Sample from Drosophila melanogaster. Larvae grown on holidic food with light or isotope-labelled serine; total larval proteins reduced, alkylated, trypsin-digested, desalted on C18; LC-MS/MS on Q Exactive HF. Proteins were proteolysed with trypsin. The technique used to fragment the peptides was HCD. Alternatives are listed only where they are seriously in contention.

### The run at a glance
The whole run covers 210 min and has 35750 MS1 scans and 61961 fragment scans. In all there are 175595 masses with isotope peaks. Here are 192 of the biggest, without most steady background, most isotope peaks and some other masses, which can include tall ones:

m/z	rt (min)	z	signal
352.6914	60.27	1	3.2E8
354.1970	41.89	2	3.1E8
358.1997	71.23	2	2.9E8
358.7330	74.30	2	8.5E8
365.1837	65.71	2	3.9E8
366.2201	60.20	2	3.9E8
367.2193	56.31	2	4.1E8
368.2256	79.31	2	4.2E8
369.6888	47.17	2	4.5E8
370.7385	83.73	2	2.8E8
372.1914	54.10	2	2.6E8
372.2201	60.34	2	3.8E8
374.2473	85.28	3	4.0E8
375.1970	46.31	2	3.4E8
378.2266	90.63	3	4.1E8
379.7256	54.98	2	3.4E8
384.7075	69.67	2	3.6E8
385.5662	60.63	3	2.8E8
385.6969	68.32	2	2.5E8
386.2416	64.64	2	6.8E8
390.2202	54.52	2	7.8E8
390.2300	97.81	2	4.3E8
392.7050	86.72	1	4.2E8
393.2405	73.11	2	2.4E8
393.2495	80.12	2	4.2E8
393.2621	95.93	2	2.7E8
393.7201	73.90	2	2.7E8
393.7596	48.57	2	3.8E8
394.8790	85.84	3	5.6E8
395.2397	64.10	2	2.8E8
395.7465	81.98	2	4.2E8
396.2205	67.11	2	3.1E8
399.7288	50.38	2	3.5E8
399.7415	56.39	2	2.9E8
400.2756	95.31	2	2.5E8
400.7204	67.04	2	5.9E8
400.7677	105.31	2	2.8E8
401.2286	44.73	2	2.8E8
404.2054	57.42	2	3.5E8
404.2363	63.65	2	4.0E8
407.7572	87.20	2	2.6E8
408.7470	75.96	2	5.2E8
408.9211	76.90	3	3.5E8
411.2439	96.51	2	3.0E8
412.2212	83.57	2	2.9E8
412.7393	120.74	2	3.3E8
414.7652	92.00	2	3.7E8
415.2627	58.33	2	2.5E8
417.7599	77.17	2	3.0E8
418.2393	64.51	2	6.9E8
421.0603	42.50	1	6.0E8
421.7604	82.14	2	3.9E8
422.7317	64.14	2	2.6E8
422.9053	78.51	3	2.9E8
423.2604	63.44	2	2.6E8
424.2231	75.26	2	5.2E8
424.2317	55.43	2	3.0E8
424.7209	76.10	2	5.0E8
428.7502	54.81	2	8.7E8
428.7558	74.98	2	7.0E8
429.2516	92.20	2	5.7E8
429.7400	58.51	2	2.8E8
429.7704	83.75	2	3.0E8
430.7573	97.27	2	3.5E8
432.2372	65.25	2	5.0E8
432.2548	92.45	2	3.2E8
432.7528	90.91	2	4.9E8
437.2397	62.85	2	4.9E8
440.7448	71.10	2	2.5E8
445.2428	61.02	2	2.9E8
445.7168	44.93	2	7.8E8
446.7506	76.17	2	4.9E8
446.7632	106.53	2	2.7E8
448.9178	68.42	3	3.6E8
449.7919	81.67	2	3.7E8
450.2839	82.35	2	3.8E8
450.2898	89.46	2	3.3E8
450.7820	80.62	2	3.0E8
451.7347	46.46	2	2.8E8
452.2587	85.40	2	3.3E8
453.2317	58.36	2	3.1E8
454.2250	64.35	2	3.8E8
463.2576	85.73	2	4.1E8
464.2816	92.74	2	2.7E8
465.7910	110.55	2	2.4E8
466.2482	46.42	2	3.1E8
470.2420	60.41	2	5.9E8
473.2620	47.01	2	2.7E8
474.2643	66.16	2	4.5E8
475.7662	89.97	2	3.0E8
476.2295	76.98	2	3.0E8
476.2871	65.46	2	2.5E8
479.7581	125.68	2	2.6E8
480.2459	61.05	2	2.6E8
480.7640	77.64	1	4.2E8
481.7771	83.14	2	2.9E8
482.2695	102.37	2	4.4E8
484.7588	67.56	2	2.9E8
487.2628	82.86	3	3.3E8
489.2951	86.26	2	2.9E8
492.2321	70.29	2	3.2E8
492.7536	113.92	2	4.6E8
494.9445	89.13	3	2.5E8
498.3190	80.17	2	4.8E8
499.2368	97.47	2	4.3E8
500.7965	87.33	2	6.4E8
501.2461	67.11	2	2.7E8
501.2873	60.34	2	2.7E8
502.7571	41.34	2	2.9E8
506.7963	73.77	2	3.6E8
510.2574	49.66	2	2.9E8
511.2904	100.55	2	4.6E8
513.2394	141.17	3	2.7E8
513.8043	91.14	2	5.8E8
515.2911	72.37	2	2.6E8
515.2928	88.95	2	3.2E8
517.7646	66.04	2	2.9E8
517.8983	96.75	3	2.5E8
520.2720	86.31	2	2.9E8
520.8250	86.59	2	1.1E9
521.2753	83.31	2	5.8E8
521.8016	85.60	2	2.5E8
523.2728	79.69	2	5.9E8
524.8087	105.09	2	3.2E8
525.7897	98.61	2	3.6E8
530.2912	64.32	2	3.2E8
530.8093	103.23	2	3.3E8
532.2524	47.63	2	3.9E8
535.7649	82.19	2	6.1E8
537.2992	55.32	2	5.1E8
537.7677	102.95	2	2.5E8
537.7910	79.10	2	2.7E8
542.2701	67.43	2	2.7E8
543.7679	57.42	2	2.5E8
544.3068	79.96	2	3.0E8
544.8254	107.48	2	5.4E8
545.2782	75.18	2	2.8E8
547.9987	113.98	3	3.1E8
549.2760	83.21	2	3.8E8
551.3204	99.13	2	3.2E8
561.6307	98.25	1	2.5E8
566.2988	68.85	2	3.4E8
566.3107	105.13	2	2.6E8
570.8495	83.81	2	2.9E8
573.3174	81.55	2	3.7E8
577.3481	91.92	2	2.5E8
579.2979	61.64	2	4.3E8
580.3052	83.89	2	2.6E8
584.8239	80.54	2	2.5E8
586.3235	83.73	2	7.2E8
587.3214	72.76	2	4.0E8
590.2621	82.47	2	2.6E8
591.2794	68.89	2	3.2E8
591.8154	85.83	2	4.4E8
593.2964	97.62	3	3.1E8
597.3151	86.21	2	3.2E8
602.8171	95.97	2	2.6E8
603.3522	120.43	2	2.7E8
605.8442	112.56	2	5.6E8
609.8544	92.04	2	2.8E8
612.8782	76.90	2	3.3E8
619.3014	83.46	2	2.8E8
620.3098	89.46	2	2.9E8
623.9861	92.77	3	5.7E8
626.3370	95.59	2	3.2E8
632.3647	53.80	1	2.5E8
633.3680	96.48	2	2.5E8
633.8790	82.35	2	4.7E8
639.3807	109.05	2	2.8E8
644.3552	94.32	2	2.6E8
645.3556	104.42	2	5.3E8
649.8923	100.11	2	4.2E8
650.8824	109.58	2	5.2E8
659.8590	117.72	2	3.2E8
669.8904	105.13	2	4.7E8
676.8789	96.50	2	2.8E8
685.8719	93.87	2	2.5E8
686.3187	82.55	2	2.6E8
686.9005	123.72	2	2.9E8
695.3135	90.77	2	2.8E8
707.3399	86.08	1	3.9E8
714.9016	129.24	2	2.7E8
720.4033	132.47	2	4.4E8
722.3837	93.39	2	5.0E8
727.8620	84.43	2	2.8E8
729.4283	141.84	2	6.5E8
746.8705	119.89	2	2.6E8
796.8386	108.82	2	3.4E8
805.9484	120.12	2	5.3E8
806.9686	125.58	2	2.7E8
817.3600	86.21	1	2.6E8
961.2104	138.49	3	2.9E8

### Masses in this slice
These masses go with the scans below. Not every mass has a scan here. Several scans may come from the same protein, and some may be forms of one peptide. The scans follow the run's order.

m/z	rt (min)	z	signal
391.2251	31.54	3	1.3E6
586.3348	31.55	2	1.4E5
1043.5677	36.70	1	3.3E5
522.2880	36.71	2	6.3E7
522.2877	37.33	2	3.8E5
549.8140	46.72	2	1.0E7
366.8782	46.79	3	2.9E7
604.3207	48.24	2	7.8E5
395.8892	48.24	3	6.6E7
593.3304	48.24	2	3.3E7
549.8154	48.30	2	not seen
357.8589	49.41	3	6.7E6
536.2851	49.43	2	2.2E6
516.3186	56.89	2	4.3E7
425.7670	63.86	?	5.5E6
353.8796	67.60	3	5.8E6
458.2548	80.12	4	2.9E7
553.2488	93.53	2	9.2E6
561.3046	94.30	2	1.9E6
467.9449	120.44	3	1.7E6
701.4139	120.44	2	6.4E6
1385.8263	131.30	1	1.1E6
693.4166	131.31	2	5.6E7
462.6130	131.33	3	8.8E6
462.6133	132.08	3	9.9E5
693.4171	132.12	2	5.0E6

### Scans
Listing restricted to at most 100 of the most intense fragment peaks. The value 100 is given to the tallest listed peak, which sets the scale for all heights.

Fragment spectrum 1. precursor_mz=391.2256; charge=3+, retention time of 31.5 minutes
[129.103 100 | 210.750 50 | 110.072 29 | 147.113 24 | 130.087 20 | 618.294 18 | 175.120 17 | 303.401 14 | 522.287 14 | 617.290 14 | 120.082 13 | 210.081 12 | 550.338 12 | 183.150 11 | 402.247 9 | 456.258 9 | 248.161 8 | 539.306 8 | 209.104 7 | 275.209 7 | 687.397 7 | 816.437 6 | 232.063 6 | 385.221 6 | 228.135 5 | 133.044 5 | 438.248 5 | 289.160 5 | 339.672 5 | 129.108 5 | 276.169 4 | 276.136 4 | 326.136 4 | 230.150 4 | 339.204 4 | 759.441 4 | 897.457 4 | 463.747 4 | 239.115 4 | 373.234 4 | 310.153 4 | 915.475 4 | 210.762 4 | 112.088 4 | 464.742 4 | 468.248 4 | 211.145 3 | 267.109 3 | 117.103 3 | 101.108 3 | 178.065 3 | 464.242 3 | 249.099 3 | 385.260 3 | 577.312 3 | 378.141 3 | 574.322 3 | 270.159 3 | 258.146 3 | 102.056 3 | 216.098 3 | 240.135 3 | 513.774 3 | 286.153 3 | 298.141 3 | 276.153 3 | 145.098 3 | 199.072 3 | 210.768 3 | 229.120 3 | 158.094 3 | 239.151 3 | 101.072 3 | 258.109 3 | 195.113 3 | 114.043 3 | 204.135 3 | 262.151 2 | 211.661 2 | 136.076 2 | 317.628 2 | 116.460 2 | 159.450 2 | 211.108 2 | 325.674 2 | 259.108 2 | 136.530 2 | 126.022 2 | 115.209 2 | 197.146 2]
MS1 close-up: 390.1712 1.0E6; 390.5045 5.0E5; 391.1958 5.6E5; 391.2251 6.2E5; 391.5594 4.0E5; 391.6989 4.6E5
Annotation: 147.113 y1+ +K | 275.209 y2+ +K | 550.338 y4+ +FQ | 687.397 y5+ +H | 816.437 y6+ +E | 522.287 y8++ +VQ | 897.457 b7+ | 129.103 y1-H2O+ | 130.087 y1-NH3+ | 385.260 y3-H2O+ | 463.747 y7-H2O++ | 464.242 y7-NH3++ | 513.774 y8-NH3++ | 211.145 b2-NH3+ | 339.204 b3-NH3+ | 468.248 b4-NH3+ | 101.108 a1+ | 385.221 p-H2O+++ | 101.072 immonium Q | 102.056 immonium E | 110.072 immonium H | 120.082 immonium F | 464.742 y7-NH3++ iso1
Best match: KVQEHFQKK
Assignment confidence: 95%
Alternatives: none
Protein: Cytochrome c oxidase subunit 7A, mitochondrial (COX7A, Q9VHS2)

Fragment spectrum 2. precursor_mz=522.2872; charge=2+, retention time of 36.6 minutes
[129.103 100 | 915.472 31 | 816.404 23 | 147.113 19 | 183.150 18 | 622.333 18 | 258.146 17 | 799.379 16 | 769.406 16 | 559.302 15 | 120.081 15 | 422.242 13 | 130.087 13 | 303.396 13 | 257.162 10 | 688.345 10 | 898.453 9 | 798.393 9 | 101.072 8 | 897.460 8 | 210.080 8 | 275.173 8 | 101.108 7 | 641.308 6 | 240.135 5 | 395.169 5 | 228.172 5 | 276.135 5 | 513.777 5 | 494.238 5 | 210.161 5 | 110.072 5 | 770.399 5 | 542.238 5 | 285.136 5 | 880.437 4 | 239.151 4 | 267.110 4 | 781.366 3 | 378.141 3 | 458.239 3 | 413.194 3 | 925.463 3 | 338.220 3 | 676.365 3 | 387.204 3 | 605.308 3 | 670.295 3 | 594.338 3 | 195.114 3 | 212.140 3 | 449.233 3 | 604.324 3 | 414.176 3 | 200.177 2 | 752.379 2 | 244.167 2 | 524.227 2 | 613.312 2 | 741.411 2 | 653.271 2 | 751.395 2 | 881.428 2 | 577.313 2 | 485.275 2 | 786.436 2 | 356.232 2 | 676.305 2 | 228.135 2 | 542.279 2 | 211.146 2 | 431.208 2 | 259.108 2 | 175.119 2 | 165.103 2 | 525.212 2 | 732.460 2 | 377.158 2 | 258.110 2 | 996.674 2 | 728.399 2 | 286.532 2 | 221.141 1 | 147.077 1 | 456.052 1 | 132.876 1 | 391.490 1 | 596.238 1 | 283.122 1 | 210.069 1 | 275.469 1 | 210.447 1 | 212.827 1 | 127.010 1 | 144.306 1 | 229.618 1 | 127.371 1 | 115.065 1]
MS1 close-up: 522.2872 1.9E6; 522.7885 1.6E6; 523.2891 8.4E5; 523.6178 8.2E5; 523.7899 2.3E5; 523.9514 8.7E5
Compared with scan 1, the neutral mass is about 128.10 Da lighter. Shared peaks include that scan's b7+ and y1+. Moved by the same mass, divided by the ion's charge: that scan's y4+ to 422.242 (y3+ here), y5+ to 559.302 (y4+ here), y6+ to 688.345 (y5+ here), y8++ to 458.239 (y7++ here).
Annotation: 147.113 y1+ +K | 275.173 y2+ +Q | 422.242 y3+ +F | 559.302 y4+ +H | 688.345 y5+ +E | 816.404 y6+ +Q | 915.472 y7+ +V | 458.239 y7++ | 228.172 b2+ +KV | 356.232 b3+ +Q | 485.275 b4+ +E | 622.333 b5+ +H | 769.406 b6+ +F | 897.460 b7+ +Q | 449.233 b7++ | 129.103 y1-H2O+ | 130.087 y1-NH3+ | 257.162 y2-H2O+ | 258.146 y2-NH3+ | 542.279 y4-NH3+ | 798.393 y6-H2O+ | 799.379 y6-NH3+ | 898.453 y7-NH3+ | 210.161 b2-H2O+ | 211.146 b2-NH3+ | 338.220 b3-H2O+ | 604.324 b5-H2O+ | 605.308 b5-NH3+ | 751.395 b6-H2O+ | 752.379 b6-NH3+ | 880.437 b7-NH3+ | 101.108 a1+ | 200.177 a2+ | 594.338 a5+ | 741.411 a6+ | 513.777 p-NH3++ | 228.135 int. VQ | 258.110 int. QE | 267.110 int. EH | 276.135 int. FQ | 285.136 int. HF | 377.158 int. QEH-H2O | 395.169 int. QEH | 413.194 int. HFQ | 414.176 int. EHF | 494.238 int. VQEH | 542.238 int. QEHF | 101.072 immonium Q | 110.072 immonium H | 120.081 immonium F
Best match: KVQEHFQK
Assignment confidence: 99%
Alternatives: none
Protein: Cytochrome c oxidase subunit 7A, mitochondrial (COX7A, Q9VHS2)

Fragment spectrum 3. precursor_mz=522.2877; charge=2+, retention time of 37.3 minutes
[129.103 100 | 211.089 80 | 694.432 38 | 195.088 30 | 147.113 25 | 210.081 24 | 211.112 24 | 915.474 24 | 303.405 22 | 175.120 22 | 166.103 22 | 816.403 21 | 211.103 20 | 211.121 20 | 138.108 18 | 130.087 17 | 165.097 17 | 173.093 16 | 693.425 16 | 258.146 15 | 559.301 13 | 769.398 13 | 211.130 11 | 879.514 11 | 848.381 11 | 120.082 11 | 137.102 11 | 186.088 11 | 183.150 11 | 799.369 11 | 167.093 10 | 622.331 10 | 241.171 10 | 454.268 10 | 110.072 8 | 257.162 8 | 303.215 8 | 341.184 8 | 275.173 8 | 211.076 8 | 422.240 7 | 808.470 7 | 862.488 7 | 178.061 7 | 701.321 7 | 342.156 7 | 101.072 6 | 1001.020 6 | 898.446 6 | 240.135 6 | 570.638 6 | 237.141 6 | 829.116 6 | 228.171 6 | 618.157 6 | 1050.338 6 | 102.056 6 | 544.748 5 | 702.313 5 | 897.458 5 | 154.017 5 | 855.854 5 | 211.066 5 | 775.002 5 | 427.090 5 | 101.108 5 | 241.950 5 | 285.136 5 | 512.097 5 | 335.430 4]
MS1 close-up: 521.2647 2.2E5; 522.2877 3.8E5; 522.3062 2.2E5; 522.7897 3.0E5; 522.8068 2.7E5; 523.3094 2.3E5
Same precursor as scan 2. Recurring here: that scan's b6+, b7+, y1+, y2+, y3+, y4+, y6+ and y7+.
Annotation: 147.113 y1+ +K | 275.173 y2+ +Q | 422.240 y3+ +F | 559.301 y4+ +H | 816.403 y6+ +QE | 915.474 y7+ +V | 228.171 b2+ +KV | 622.331 b5+ +QEH | 769.398 b6+ +F | 897.458 b7+ +Q | 129.103 y1-H2O+ | 130.087 y1-NH3+ | 257.162 y2-H2O+ | 258.146 y2-NH3+ | 799.369 y6-NH3+ | 898.446 y7-NH3+ | 101.108 a1+ | 101.072 immonium Q | 102.056 immonium E | 110.072 immonium H | 120.082 immonium F
Best match: KVQEHFQK
Assignment confidence: 99%
Alternatives: none
Protein: Cytochrome c oxidase subunit 7A, mitochondrial (COX7A, Q9VHS2)

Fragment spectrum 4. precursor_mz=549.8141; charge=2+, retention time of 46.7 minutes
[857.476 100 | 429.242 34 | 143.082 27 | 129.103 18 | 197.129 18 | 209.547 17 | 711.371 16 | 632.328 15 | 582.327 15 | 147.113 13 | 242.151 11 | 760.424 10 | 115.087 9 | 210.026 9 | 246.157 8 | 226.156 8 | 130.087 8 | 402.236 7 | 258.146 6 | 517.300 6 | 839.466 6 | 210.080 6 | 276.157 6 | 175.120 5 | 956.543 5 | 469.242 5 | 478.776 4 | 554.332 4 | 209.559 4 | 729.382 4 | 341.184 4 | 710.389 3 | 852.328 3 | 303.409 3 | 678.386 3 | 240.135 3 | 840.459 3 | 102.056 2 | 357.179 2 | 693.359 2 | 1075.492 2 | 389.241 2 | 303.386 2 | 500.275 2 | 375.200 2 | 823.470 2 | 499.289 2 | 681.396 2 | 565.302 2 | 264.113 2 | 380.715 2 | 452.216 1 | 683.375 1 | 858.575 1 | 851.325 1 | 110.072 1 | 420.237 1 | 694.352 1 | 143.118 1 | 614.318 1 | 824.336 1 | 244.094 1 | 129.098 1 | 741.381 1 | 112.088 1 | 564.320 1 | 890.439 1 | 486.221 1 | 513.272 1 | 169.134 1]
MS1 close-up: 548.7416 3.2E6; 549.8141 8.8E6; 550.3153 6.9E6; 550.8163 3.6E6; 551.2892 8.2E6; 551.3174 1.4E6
Annotation: 147.113 y1+ +K | 276.157 y2+ +E | 389.241 y3+ +I | 517.300 y4+ +Q | 632.328 y5+ +D | 760.424 y6+ +K | 380.715 y6++ | 857.476 y7+ +P | 429.242 y7++ | 956.543 y8+ +V | 478.776 y8++ | 143.082 b2+ +AA | 242.151 b3+ +V | 582.327 b6+ +PKD | 710.389 b7+ +Q | 823.470 b8+ +I | 129.103 y1-H2O+ | 130.087 y1-NH3+ | 258.146 y2-H2O+ | 499.289 y4-H2O+ | 500.275 y4-NH3+ | 614.318 y5-H2O+ | 839.466 y7-H2O+ | 420.237 y7-H2O++ | 564.320 b6-H2O+ | 565.302 b6-NH3+ | 693.359 b7-NH3+ | 115.087 a2+ | 554.332 a6+ | 169.134 int. VP-CO | 197.129 int. VP | 226.156 int. PK | 244.094 int. DQ | 341.184 int. PKD | 357.179 int. DQI | 469.242 int. PKDQ | 486.221 int. DQIE | 711.371 int. PKDQIE | 102.056 immonium E
Best match: AAVPKDQIEK
Assignment confidence: 99%
Alternatives: none
Protein: Cytochrome c oxidase subunit 7A, mitochondrial (COX7A, Q9VHS2)

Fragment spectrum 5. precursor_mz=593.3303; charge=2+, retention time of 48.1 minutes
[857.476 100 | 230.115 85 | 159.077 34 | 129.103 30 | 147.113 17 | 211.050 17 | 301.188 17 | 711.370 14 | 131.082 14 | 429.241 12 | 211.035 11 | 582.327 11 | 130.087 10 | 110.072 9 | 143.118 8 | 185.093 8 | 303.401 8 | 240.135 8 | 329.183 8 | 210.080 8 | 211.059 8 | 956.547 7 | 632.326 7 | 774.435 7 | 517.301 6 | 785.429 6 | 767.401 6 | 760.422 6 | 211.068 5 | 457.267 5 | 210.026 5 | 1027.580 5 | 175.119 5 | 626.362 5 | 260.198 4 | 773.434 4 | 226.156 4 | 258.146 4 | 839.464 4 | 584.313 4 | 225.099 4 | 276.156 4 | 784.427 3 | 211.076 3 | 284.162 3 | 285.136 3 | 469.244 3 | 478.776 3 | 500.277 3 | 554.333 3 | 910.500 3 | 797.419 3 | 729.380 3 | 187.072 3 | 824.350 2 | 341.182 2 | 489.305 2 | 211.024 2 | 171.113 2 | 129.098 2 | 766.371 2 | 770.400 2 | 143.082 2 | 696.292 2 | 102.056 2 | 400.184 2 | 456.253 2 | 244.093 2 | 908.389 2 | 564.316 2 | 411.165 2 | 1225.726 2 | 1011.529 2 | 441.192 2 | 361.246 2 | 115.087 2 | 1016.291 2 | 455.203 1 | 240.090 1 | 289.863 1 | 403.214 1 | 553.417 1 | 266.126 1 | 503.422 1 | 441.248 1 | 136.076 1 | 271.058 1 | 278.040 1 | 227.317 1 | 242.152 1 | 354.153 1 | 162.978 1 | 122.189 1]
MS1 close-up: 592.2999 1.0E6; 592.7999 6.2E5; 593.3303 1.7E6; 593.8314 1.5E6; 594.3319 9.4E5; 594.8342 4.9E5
Compared with scan 4, the neutral mass is about 87.03 Da heavier. Shared peaks include scan 4's y2+, y4+, y5+, y6+, y7+, y7++, y8+ and y8++. Shifted by that mass: scan 4's b2+ to 230.115 (b3+ here), b3+ to 329.183 (b4+ here), b7+ to 797.419 (b8+ here), b8+ to 910.500 (b9+ here).
Annotation: 147.113 y1+ +K | 276.156 y2+ +E | 517.301 y4+ +QI | 632.326 y5+ +D | 760.422 y6+ +K | 857.476 y7+ +P | 429.241 y7++ | 956.547 y8+ +V | 478.776 y8++ | 1027.580 y9+ +A | 159.077 b2+ +SA | 230.115 b3+ +A | 329.183 b4+ +V | 554.333 b6+ +PK | 797.419 b8+ +DQ | 910.500 b9+ +I | 129.103 y1-H2O+ | 130.087 y1-NH3+ | 258.146 y2-H2O+ | 500.277 y4-NH3+ | 839.464 y7-H2O+ | 131.082 a2+ | 301.188 a4+ | 115.087 int. AA-CO | 143.082 int. AA | 143.118 int. AV-CO | 171.113 int. AV | 226.156 int. PK | 242.152 int. QI | 244.093 int. DQ | 341.182 int. PKD | 469.244 int. PKDQ | 582.327 int. PKDQI | 711.370 int. PKDQIE | 102.056 immonium E
Best match: SAAVPKDQIEK
Assignment confidence: 99%
Alternatives: none
Protein: Cytochrome c oxidase subunit 7A, mitochondrial (COX7A, Q9VHS2)

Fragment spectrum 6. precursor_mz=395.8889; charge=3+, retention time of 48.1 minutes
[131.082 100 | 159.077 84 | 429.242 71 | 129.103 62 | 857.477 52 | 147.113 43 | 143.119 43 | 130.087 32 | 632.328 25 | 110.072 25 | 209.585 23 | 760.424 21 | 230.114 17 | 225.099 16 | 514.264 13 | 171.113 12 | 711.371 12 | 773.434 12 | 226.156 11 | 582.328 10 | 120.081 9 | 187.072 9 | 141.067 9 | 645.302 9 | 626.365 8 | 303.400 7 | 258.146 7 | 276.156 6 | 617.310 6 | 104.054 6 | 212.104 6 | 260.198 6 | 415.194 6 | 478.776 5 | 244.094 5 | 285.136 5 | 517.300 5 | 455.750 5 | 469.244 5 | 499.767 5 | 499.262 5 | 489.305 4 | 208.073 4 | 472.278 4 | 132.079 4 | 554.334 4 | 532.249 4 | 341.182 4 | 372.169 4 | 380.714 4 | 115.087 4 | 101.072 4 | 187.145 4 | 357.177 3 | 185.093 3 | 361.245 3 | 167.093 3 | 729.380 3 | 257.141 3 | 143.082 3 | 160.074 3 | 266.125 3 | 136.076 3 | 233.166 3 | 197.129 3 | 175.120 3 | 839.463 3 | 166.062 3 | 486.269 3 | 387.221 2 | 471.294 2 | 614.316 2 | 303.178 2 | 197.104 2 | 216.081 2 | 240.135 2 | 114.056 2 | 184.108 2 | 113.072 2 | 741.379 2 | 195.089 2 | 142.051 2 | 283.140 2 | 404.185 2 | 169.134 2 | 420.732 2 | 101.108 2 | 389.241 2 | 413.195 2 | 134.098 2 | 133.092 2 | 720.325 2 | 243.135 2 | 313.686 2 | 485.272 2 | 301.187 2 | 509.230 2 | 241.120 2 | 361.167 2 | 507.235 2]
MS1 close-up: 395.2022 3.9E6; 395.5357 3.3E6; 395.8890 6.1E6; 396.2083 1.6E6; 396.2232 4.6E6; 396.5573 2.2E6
The same neutral mass as scan 5, at another charge and at about the same time. Shared peaks include scan 5's y1+, y2+, y4+, y5+, y6+, y7+, y7++ and y8++.
Annotation: 147.113 y1+ +K | 276.156 y2+ +E | 389.241 y3+ +I | 517.300 y4+ +Q | 632.328 y5+ +D | 760.424 y6+ +K | 380.714 y6++ | 857.477 y7+ +P | 429.242 y7++ | 478.776 y8++ +V | 159.077 b2+ +SA | 230.114 b3+ +A | 554.334 b6+ +VPK | 129.103 y1-H2O+ | 130.087 y1-NH3+ | 258.146 y2-H2O+ | 614.316 y5-H2O+ | 839.463 y7-H2O+ | 420.732 y7-NH3++ | 141.067 b2-H2O+ | 212.104 b3-H2O+ | 131.082 a2+ | 115.087 int. AA-CO | 143.082 int. AA | 143.119 int. AV-CO | 169.134 int. VP-CO | 171.113 int. AV | 197.129 int. VP | 226.156 int. PK | 243.135 int. IE | 244.094 int. DQ | 341.182 int. PKD | 357.177 int. DQI | 469.244 int. PKDQ | 485.272 int. KDQI | 582.328 int. PKDQI | 711.371 int. PKDQIE | 101.072 immonium Q | 101.108 immonium K
Best match: SAAVPKDQIEK
Assignment confidence: 99%
Alternatives: none
Protein: Cytochrome c oxidase subunit 7A, mitochondrial (COX7A, Q9VHS2)

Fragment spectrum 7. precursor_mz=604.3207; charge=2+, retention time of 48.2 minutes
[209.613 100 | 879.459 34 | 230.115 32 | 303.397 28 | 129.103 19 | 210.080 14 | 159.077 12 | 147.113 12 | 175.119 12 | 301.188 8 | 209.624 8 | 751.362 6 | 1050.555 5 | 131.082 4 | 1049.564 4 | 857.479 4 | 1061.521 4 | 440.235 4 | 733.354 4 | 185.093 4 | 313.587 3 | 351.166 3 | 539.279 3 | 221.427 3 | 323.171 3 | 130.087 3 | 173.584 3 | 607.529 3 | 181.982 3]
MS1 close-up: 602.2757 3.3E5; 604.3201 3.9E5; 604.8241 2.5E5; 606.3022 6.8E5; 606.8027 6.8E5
Relative to scan 5, the neutral mass is about 21.98 Da heavier. Shared peaks include scan 5's b2+, b3+ and y1+. Moved by the same mass, divided by the ion's charge: scan 5's y4+ to 539.279, y7+ to 879.459, y7++ to 440.235, y9+ to 1049.564.
Annotation: 147.113 y1+ +K | 539.279 y4+ +QIE[Cation:Na] | 879.459 y7+ +PKD | 440.235 y7++ | 1049.564 y9+ +AV | 159.077 b2+ +SA | 230.115 b3+ +A | 1061.521 b10+ | 129.103 y1-H2O+ | 130.087 y1-NH3+ | 131.082 a2+ | 733.354 int. PKDQIE[Cation:Na]
Best match: SAAVPKDQIEK and a sodium ion in place of a proton (+21.982 Da), position not fixed by the fragments
Assignment confidence: 80%
Alternatives: SAAVKPDQIEK plus a sodium ion in place of a proton (+21.982 Da), site not determined (prob. 10%)
These differ by one swap of neighbours.
Protein: Cytochrome c oxidase subunit 7A, mitochondrial (COX7A, Q9VHS2), if the peptide is right

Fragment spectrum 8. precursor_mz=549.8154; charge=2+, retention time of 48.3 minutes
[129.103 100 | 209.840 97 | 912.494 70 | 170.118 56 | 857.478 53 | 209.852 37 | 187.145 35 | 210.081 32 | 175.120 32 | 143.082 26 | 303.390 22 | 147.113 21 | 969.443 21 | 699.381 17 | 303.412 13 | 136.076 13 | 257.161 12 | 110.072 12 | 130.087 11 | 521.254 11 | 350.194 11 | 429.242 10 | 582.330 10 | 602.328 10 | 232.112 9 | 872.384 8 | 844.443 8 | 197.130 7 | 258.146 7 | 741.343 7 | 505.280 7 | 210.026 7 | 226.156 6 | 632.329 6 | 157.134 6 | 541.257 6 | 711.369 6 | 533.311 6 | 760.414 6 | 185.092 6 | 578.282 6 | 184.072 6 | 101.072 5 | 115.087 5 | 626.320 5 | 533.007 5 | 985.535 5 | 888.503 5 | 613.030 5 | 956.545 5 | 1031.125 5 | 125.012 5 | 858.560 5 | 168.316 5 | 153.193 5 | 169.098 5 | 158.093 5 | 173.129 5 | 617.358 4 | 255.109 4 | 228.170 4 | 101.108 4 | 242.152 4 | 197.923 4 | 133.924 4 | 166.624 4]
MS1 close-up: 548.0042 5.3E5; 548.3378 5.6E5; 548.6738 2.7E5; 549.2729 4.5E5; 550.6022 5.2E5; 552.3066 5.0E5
The same precursor as scan 4, but 2 min later. The peaks in common include that scan's b2+, b3+, b6+, y1+, y5+, y7+, y7++ and y8+.
Annotation: 147.113 y1+ +K | 632.329 y5+ | 857.478 y7+ +PK | 429.242 y7++ | 956.545 y8+ +V | 143.082 b2+ +AA | 242.152 b3+ +V | 582.330 b6+ +PKD | 129.103 y1-H2O+ | 130.087 y1-NH3+ | 258.146 y2-H2O+ | 115.087 a2+ | 101.072 immonium Q | 101.108 immonium K
Best match: AAVPKDQIEK
Assignment confidence: 99%
Alternatives: none
Protein: Cytochrome c oxidase subunit 7A, mitochondrial (COX7A, Q9VHS2)

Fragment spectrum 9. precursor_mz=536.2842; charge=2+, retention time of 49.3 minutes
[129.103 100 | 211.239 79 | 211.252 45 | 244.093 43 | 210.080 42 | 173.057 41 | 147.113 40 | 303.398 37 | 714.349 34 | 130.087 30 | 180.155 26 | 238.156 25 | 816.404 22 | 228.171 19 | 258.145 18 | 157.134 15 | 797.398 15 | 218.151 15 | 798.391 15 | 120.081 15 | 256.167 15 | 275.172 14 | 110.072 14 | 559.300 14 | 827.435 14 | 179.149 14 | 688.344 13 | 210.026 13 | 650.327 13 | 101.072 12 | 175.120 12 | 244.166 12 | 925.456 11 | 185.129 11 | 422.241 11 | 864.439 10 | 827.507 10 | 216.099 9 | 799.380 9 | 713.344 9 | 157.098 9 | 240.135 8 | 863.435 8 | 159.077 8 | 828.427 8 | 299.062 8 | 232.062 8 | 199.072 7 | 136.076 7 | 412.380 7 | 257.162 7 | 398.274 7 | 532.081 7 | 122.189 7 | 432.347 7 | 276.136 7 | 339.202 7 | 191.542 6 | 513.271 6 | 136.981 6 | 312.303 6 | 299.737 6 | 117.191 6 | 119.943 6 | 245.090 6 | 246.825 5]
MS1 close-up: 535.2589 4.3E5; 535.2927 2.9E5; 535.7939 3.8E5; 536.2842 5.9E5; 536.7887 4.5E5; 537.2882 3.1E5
Against scan 3, the neutral mass is about 27.99 Da heavier. Shared peaks include scan 3's y1+, y2+, y3+, y4+ and y6+. Shifted by that mass: scan 3's b2+ to 256.167, b5+ to 650.327, b6+ to 797.398, b7+ to 925.456.
Annotation: 147.113 y1+ +K | 275.172 y2+ +Q | 422.241 y3+ +F | 559.300 y4+ +H | 688.344 y5+ +E | 816.404 y6+ +Q | 157.098 b1+ +[Formyl]-K | 256.167 b2+ +V | 513.271 b4+ +QE | 650.327 b5+ +H | 797.398 b6+ +F | 925.456 b7+ +Q | 130.087 y1-NH3+ | 257.162 y2-H2O+ | 258.145 y2-NH3+ | 798.391 y6-H2O+ | 799.380 y6-NH3+ | 238.156 b2-H2O+ | 129.103 a1+ | 228.171 a2+ | 101.072 immonium Q | 110.072 immonium H | 120.081 immonium F
Best match: [Formyl]-KVQEHFQK
Assignment confidence: 80%
Alternatives: K[Formyl]VQEHFQK (prob. 10%)
The peaks do not settle the modification site.
Protein: Cytochrome c oxidase subunit 7A, mitochondrial (COX7A, Q9VHS2)

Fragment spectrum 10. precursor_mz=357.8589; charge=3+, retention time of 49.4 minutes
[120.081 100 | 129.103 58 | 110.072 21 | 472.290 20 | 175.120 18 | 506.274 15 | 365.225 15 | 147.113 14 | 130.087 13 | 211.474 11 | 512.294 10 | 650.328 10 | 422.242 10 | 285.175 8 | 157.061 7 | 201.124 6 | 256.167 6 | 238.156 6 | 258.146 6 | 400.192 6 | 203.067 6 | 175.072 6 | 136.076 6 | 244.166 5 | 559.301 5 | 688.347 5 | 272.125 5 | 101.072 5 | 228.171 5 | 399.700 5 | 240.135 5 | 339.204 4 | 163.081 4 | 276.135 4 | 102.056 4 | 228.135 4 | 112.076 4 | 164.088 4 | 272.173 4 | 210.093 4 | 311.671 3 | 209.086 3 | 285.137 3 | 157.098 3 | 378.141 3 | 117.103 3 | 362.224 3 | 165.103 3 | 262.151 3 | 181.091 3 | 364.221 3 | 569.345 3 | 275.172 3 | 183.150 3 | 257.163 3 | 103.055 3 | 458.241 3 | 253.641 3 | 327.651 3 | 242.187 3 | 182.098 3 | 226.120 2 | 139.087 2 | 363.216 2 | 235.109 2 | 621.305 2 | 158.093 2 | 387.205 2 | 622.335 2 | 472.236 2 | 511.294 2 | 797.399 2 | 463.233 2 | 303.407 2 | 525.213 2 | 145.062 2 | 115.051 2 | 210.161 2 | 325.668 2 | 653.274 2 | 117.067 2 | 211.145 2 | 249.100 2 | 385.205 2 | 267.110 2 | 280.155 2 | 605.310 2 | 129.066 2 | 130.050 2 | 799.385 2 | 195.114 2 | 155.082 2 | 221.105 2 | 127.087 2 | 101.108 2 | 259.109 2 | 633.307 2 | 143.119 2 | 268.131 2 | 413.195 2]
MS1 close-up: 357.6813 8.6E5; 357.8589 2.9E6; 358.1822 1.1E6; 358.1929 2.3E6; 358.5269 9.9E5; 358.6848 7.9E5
Against scan 3, this peptide measures about 27.99 Da heavier. Shared peaks include scan 3's y1+, y2+, y3+ and y4+. Moved by the same mass: scan 3's b2+ to 256.167, b5+ to 650.328, b6+ to 797.399.
Annotation: 147.113 y1+ +K | 275.172 y2+ +Q | 422.242 y3+ +F | 559.301 y4+ +H | 280.155 y4++ | 688.347 y5+ +E | 458.241 y7++ +VQ | 157.098 b1+ +[Formyl]-K | 256.167 b2+ +V | 650.328 b5+ +QEH | 325.668 b5++ | 797.399 b6+ +F | 463.233 b7++ +Q | 130.087 y1-NH3+ | 257.163 y2-H2O+ | 258.146 y2-NH3+ | 799.385 y6-NH3+ | 399.700 y6-H2O++ | 400.192 y6-NH3++ | 238.156 b2-H2O+ | 633.307 b5-NH3+ | 129.103 a1+ | 228.171 a2+ | 622.335 a5+ | 228.135 int. VQ | 249.100 int. EH-H2O | 267.110 int. EH | 276.135 int. FQ | 285.137 int. HF | 413.195 int. HFQ | 101.072 immonium Q | 101.108 immonium K | 102.056 immonium E | 110.072 immonium H | 120.081 immonium F
Best match: [Formyl]-KVQEHFQK
Assignment confidence: 65%
Alternatives: something else (prob. 35%)
Protein: Cytochrome c oxidase subunit 7A, mitochondrial (COX7A, Q9VHS2), if the peptide is right

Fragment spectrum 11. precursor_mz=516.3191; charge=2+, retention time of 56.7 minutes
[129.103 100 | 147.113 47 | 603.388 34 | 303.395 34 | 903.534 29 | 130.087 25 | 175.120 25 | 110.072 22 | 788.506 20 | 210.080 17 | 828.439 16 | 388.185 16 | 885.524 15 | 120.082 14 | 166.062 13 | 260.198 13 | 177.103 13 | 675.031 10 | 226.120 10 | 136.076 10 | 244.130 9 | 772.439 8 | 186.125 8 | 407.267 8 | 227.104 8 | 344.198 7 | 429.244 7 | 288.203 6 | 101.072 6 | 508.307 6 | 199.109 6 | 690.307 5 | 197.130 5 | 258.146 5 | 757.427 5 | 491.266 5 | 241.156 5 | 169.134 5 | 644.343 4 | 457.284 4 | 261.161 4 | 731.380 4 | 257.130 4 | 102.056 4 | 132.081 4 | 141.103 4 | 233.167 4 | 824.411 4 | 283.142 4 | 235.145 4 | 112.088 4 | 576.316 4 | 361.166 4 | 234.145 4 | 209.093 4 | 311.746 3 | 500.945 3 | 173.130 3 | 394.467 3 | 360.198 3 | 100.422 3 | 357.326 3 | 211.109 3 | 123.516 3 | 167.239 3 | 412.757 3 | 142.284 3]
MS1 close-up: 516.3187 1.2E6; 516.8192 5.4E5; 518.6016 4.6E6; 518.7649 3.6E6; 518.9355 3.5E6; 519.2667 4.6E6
Annotation: 147.113 y1+ +K | 260.198 y2+ +L | 407.267 y3+ +F | 603.388 y5+ +PV | 788.506 y7+ +GK | 903.534 y8+ +D | 244.130 b2+ +KD | 429.244 b4+ +GK | 772.439 b7+ +PVF | 885.524 b8+ +L | 129.103 y1-H2O+ | 130.087 y1-NH3+ | 226.120 b2-H2O+ | 227.104 b2-NH3+ | 283.142 b3-H2O+ | 344.198 int. PVF | 457.284 int. PVFL | 120.082 immonium F
Best match: KDGKPVFLK
Assignment confidence: 99%
Alternatives: none
Protein: Cytochrome c oxidase subunit 7A, mitochondrial (COX7A, Q9VHS2)

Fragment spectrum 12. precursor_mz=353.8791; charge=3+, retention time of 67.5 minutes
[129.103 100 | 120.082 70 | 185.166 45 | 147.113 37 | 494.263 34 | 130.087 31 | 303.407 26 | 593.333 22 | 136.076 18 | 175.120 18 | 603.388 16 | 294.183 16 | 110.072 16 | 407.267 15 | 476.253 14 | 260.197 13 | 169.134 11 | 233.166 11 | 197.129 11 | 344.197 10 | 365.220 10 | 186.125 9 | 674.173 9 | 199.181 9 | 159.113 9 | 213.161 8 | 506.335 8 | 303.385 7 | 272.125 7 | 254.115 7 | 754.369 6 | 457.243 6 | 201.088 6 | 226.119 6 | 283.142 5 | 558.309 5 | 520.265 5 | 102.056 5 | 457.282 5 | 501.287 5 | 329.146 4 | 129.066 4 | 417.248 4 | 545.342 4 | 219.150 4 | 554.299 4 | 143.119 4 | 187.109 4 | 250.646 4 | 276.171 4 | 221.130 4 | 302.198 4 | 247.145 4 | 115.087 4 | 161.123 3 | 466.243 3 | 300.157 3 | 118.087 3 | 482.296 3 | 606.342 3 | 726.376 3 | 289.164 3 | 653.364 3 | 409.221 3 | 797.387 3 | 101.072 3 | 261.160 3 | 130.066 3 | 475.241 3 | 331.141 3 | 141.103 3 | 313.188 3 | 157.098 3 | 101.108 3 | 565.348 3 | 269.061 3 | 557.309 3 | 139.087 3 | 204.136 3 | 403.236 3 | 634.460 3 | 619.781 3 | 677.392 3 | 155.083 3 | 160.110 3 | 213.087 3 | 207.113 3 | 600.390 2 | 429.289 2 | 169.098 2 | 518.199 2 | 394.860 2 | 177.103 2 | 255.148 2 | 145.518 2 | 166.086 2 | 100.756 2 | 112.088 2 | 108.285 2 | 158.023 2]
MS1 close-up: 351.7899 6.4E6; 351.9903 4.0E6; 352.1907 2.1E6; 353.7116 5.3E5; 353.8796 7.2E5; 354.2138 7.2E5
Relative to scan 11, the neutral mass is about 27.99 Da heavier. Recurring here: scan 11's y1+, y2+, y3+ and y5+. Shifted by that mass: that scan's b2+ to 272.125, b4+ to 457.243.
Annotation: 147.113 y1+ +K | 260.197 y2+ +L | 407.267 y3+ +F | 204.136 y3++ | 506.335 y4+ +V | 603.388 y5+ +P | 302.198 y5++ | 157.098 b1+ +[Formyl]-K | 272.125 b2+ +D | 329.146 b3+ +G | 457.243 b4+ +K | 554.299 b5+ +P | 653.364 b6+ +V | 130.087 y1-NH3+ | 254.115 b2-H2O+ | 129.103 a1+ | 344.197 int. PVF | 457.282 int. PVFL | 101.108 immonium K | 120.082 immonium F
Best match: [Formyl]-KDGKPVFLK
Assignment confidence: 70%
Alternatives: K[Formyl]DGKPVFLK (prob. 15%); something else (prob. 15%)
The peaks do not settle the modification site.
Protein: Cytochrome c oxidase subunit 7A, mitochondrial (COX7A, Q9VHS2)

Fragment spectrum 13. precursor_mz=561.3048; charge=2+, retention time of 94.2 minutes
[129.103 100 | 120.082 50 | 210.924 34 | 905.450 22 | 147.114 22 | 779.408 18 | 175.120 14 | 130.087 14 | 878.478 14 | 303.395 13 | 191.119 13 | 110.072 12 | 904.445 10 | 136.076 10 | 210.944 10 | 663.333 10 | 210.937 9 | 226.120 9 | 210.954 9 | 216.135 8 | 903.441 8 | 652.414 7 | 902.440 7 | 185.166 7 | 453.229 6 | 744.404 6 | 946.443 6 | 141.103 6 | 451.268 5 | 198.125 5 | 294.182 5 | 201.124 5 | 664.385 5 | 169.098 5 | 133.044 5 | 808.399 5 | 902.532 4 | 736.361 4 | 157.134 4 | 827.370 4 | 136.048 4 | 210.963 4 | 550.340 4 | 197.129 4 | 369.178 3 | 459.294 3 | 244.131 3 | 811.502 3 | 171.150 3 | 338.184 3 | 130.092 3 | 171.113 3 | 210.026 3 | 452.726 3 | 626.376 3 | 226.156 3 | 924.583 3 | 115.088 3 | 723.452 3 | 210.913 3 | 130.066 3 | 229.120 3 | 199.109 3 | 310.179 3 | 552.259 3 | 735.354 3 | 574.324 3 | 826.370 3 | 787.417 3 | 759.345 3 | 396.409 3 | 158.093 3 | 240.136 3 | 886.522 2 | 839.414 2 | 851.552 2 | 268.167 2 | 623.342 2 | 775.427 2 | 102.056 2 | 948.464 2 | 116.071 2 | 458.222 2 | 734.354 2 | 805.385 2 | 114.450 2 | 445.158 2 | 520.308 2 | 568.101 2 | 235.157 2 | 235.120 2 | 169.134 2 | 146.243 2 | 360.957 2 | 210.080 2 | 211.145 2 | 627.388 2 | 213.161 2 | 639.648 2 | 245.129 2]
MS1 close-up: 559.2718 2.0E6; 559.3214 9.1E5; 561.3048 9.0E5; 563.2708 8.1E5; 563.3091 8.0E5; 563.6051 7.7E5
Annotation: 175.120 y1+ +R | 338.184 y2+ +Y | 451.268 y3+ +L | 550.340 y4+ +V | 664.385 y5+ +N | 779.408 y6+ +D | 878.478 y7+ +V | 244.131 b3+ +GSV | 458.222 b5+ +VD | 158.093 y1-NH3+ | 226.120 b3-H2O+ | 216.135 a3+ | 136.076 immonium Y
Best match: GSVVDNVLYR
Assignment confidence: 90%
Alternatives: none
Protein: Cytochrome c oxidase subunit 7A, mitochondrial (COX7A, Q9VHS2)

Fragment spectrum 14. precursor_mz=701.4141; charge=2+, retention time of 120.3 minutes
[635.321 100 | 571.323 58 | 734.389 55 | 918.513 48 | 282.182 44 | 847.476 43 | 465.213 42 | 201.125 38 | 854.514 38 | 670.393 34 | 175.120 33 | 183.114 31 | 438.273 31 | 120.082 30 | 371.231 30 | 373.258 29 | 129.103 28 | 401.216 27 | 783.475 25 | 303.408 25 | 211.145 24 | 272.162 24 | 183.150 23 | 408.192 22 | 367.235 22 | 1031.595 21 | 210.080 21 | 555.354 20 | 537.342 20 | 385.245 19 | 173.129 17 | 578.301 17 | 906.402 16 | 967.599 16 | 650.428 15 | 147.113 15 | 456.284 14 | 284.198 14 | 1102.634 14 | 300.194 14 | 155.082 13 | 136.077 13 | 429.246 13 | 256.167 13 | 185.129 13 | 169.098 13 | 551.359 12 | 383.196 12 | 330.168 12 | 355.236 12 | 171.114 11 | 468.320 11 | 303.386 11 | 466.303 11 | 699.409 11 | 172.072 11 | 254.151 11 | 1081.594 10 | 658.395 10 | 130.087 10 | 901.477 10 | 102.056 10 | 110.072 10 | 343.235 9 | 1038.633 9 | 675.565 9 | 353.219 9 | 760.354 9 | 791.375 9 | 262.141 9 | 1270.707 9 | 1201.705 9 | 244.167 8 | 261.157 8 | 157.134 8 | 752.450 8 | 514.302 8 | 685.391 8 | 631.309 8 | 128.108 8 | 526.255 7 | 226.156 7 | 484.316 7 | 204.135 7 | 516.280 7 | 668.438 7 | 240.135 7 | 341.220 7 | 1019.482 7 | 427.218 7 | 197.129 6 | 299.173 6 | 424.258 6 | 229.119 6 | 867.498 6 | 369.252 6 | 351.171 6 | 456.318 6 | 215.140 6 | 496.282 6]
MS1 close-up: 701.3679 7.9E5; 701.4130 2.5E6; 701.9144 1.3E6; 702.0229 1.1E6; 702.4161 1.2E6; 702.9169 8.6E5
Annotation: 147.113 y1+ +K | 204.135 y2+ +G | 351.171 y3+ +M[Oxidation] | 408.192 y4+ +G | 465.213 y5+ +G | 578.301 y6+ +I | 635.321 y7+ +G | 734.389 y8+ +V | 847.476 y9+ +L | 918.513 y10+ +A | 1031.595 y11+ +L | 1102.634 y12+ +A | 1201.705 y13+ +V | 201.125 b2+ +VT | 300.194 b3+ +V | 371.231 b4+ +A | 484.316 b5+ +L | 555.354 b6+ +A | 668.438 b7+ +L | 129.103 y1-H2O+ | 130.087 y1-NH3+ | 401.216 y5-CH4SO+ | 514.302 y6-CH4SO+ | 571.323 y7-CH4SO+ | 670.393 y8-CH4SO+ | 783.475 y9-CH4SO+ | 854.514 y10-CH4SO+ | 901.477 y10-NH3+ | 967.599 y11-CH4SO+ | 1038.633 y12-CH4SO+ | 183.114 b2-H2O+ | 282.182 b3-H2O+ | 353.219 b4-H2O+ | 466.303 b5-H2O+ | 537.342 b6-H2O+ | 650.428 b7-H2O+ | 173.129 a2+ | 343.235 a4+ | 456.318 a5+ | 157.134 int. AL-CO | 171.114 int. VA | 185.129 int. AL | 254.151 int. TVA-H2O | 256.167 int. ALA | 272.162 int. TVA | 284.198 int. VAL | 341.220 int. ALVG | 355.236 int. VALA | 369.252 int. ALAL | 385.245 int. TVAL
Best match: VTVALALVGIGGM[Oxidation]GK
Assignment confidence: 99%
Alternatives: none
Protein: Cytochrome c oxidase subunit 7A, mitochondrial (COX7A, Q9VHS2)

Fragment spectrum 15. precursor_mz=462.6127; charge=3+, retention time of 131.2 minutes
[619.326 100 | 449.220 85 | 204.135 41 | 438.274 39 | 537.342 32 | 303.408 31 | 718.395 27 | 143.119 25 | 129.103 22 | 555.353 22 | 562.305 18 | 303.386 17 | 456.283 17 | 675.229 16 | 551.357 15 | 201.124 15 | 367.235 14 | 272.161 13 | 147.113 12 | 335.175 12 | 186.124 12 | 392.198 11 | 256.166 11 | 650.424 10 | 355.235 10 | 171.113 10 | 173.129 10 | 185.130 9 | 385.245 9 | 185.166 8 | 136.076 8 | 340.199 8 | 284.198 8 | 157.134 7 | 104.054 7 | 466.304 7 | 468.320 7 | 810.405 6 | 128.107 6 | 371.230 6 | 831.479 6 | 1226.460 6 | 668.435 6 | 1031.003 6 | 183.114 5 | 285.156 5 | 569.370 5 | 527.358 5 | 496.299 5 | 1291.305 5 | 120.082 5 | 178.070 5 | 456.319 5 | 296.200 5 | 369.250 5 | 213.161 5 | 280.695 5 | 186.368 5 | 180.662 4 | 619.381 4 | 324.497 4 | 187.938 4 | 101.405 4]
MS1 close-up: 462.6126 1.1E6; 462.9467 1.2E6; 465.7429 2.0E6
Against scan 14, the neutral mass is about 16.00 Da lighter. The peaks in common include scan 14's b2+, b4+, b6+, b7+, y1+ and y2+. Shifted by that mass: scan 14's y3+ to 335.175, y4+ to 392.198, y5+ to 449.220, y6+ to 562.305, y7+ to 619.326.
Annotation: 147.113 y1+ +K | 204.135 y2+ +G | 335.175 y3+ +M | 392.198 y4+ +G | 449.220 y5+ +G | 562.305 y6+ +I | 619.326 y7+ +G | 718.395 y8+ +V | 831.479 y9+ +L | 201.124 b2+ +VT | 371.230 b4+ +VA | 555.353 b6+ +LA | 668.435 b7+ +L | 129.103 y1-H2O+ | 186.124 y2-H2O+ | 183.114 b2-H2O+ | 466.304 b5-H2O+ | 537.342 b6-H2O+ | 650.424 b7-H2O+ | 173.129 a2+ | 527.358 a6+ | 143.119 int. VA-CO | 157.134 int. AL-CO | 171.113 int. VA | 185.130 int. AL | 185.166 int. LV-CO | 213.161 int. LV | 256.166 int. ALA | 272.161 int. TVA | 284.198 int. VAL | 285.156 int. GIGG | 355.235 int. VALA | 369.250 int. ALAL | 385.245 int. TVAL | 104.054 immonium M
Best match: VTVALALVGIGGMGK
Assignment confidence: 99%
Alternatives: none
Protein: Cytochrome c oxidase subunit 7A, mitochondrial (COX7A, Q9VHS2)

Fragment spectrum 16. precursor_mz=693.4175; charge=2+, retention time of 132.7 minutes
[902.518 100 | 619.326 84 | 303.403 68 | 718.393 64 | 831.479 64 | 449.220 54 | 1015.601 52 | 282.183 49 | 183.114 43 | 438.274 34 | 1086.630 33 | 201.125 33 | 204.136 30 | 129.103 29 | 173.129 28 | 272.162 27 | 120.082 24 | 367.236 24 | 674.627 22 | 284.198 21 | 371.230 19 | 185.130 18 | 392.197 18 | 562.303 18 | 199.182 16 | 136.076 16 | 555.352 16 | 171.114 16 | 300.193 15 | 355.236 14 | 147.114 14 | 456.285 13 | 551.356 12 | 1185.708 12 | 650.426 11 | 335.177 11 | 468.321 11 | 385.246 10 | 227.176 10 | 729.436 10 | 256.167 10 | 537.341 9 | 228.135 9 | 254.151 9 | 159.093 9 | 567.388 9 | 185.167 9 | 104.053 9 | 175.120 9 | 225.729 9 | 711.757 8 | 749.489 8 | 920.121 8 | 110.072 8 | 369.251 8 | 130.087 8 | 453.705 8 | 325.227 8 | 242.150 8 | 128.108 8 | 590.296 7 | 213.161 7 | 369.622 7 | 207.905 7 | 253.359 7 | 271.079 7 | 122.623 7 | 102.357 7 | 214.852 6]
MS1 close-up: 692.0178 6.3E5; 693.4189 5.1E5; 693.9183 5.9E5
Same neutral mass as scan 15, in a different charge state. Recurring here: scan 15's y2+, y3+, y4+, y5+, y6+, y7+, y8+ and y9+.
Annotation: 147.114 y1+ +K | 204.136 y2+ +G | 335.177 y3+ +M | 392.197 y4+ +G | 449.220 y5+ +G | 562.303 y6+ +I | 619.326 y7+ +G | 718.393 y8+ +V | 831.479 y9+ +L | 902.518 y10+ +A | 1015.601 y11+ +L | 1086.630 y12+ +A | 1185.708 y13+ +V | 201.125 b2+ +VT | 300.193 b3+ +V | 371.230 b4+ +A | 555.352 b6+ +LA | 129.103 y1-H2O+ | 130.087 y1-NH3+ | 183.114 b2-H2O+ | 282.183 b3-H2O+ | 537.341 b6-H2O+ | 650.426 b7-H2O+ | 749.489 b8-H2O+ | 173.129 a2+ | 171.114 int. VA | 185.130 int. AL | 185.167 int. LV-CO | 213.161 int. LV | 228.135 int. GIG | 254.151 int. TVA-H2O | 256.167 int. ALA | 272.162 int. TVA | 284.198 int. VAL | 355.236 int. VALA | 369.251 int. ALAL | 385.246 int. TVAL | 104.053 immonium M
Best match: VTVALALVGIGGMGK
Assignment confidence: 99%
Alternatives: none
Protein: Cytochrome c oxidase subunit 7A, mitochondrial (COX7A, Q9VHS2)

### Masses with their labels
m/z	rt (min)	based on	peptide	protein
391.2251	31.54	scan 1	KVQEHFQKK	COX7A
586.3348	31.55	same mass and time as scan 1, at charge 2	KVQEHFQKK	COX7A
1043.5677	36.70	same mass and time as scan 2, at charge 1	KVQEHFQK	COX7A
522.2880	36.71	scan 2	KVQEHFQK	COX7A
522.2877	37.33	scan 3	KVQEHFQK	COX7A
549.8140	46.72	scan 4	AAVPKDQIEK	COX7A
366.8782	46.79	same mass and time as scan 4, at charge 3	AAVPKDQIEK	COX7A
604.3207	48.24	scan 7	SAAVPKDQIEK, carrying a sodium ion in place of a proton (+21.982 Da) at an undetermined site (uncertain)	COX7A, if the peptide is right
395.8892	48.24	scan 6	SAAVPKDQIEK	COX7A
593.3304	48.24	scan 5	SAAVPKDQIEK	COX7A
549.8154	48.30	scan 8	AAVPKDQIEK	COX7A
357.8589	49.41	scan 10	[Formyl]-KVQEHFQK (uncertain)	COX7A, if the peptide is right
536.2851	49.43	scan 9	[Formyl]-KVQEHFQK (site uncertain)	COX7A
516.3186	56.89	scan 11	KDGKPVFLK	COX7A
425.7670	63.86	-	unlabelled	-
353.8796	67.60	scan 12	[Formyl]-KDGKPVFLK (site uncertain)	COX7A
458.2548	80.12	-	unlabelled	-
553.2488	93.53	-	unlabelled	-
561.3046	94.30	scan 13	GSVVDNVLYR	COX7A
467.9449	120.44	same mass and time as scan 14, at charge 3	VTVALALVGIGGM[Oxidation]GK	COX7A
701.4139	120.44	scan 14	VTVALALVGIGGM[Oxidation]GK	COX7A
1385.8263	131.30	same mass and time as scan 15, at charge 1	VTVALALVGIGGMGK	COX7A
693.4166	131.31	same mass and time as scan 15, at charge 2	VTVALALVGIGGMGK	COX7A
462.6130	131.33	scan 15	VTVALALVGIGGMGK	COX7A
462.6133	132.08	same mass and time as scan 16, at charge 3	VTVALALVGIGGMGK	COX7A
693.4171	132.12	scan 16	VTVALALVGIGGMGK	COX7A

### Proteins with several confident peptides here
- Scans 1, 2, 3, 4, 5, 6, 8, 9, 11, 12, 13, 14, 15 and 16: 7 peptides of Cytochrome c oxidase subunit 7A, mitochondrial (COX7A, Q9VHS2). These scans cover residues 20-30 and 37-78 of its 89 residues. Scans 7 and 10 may belong here too.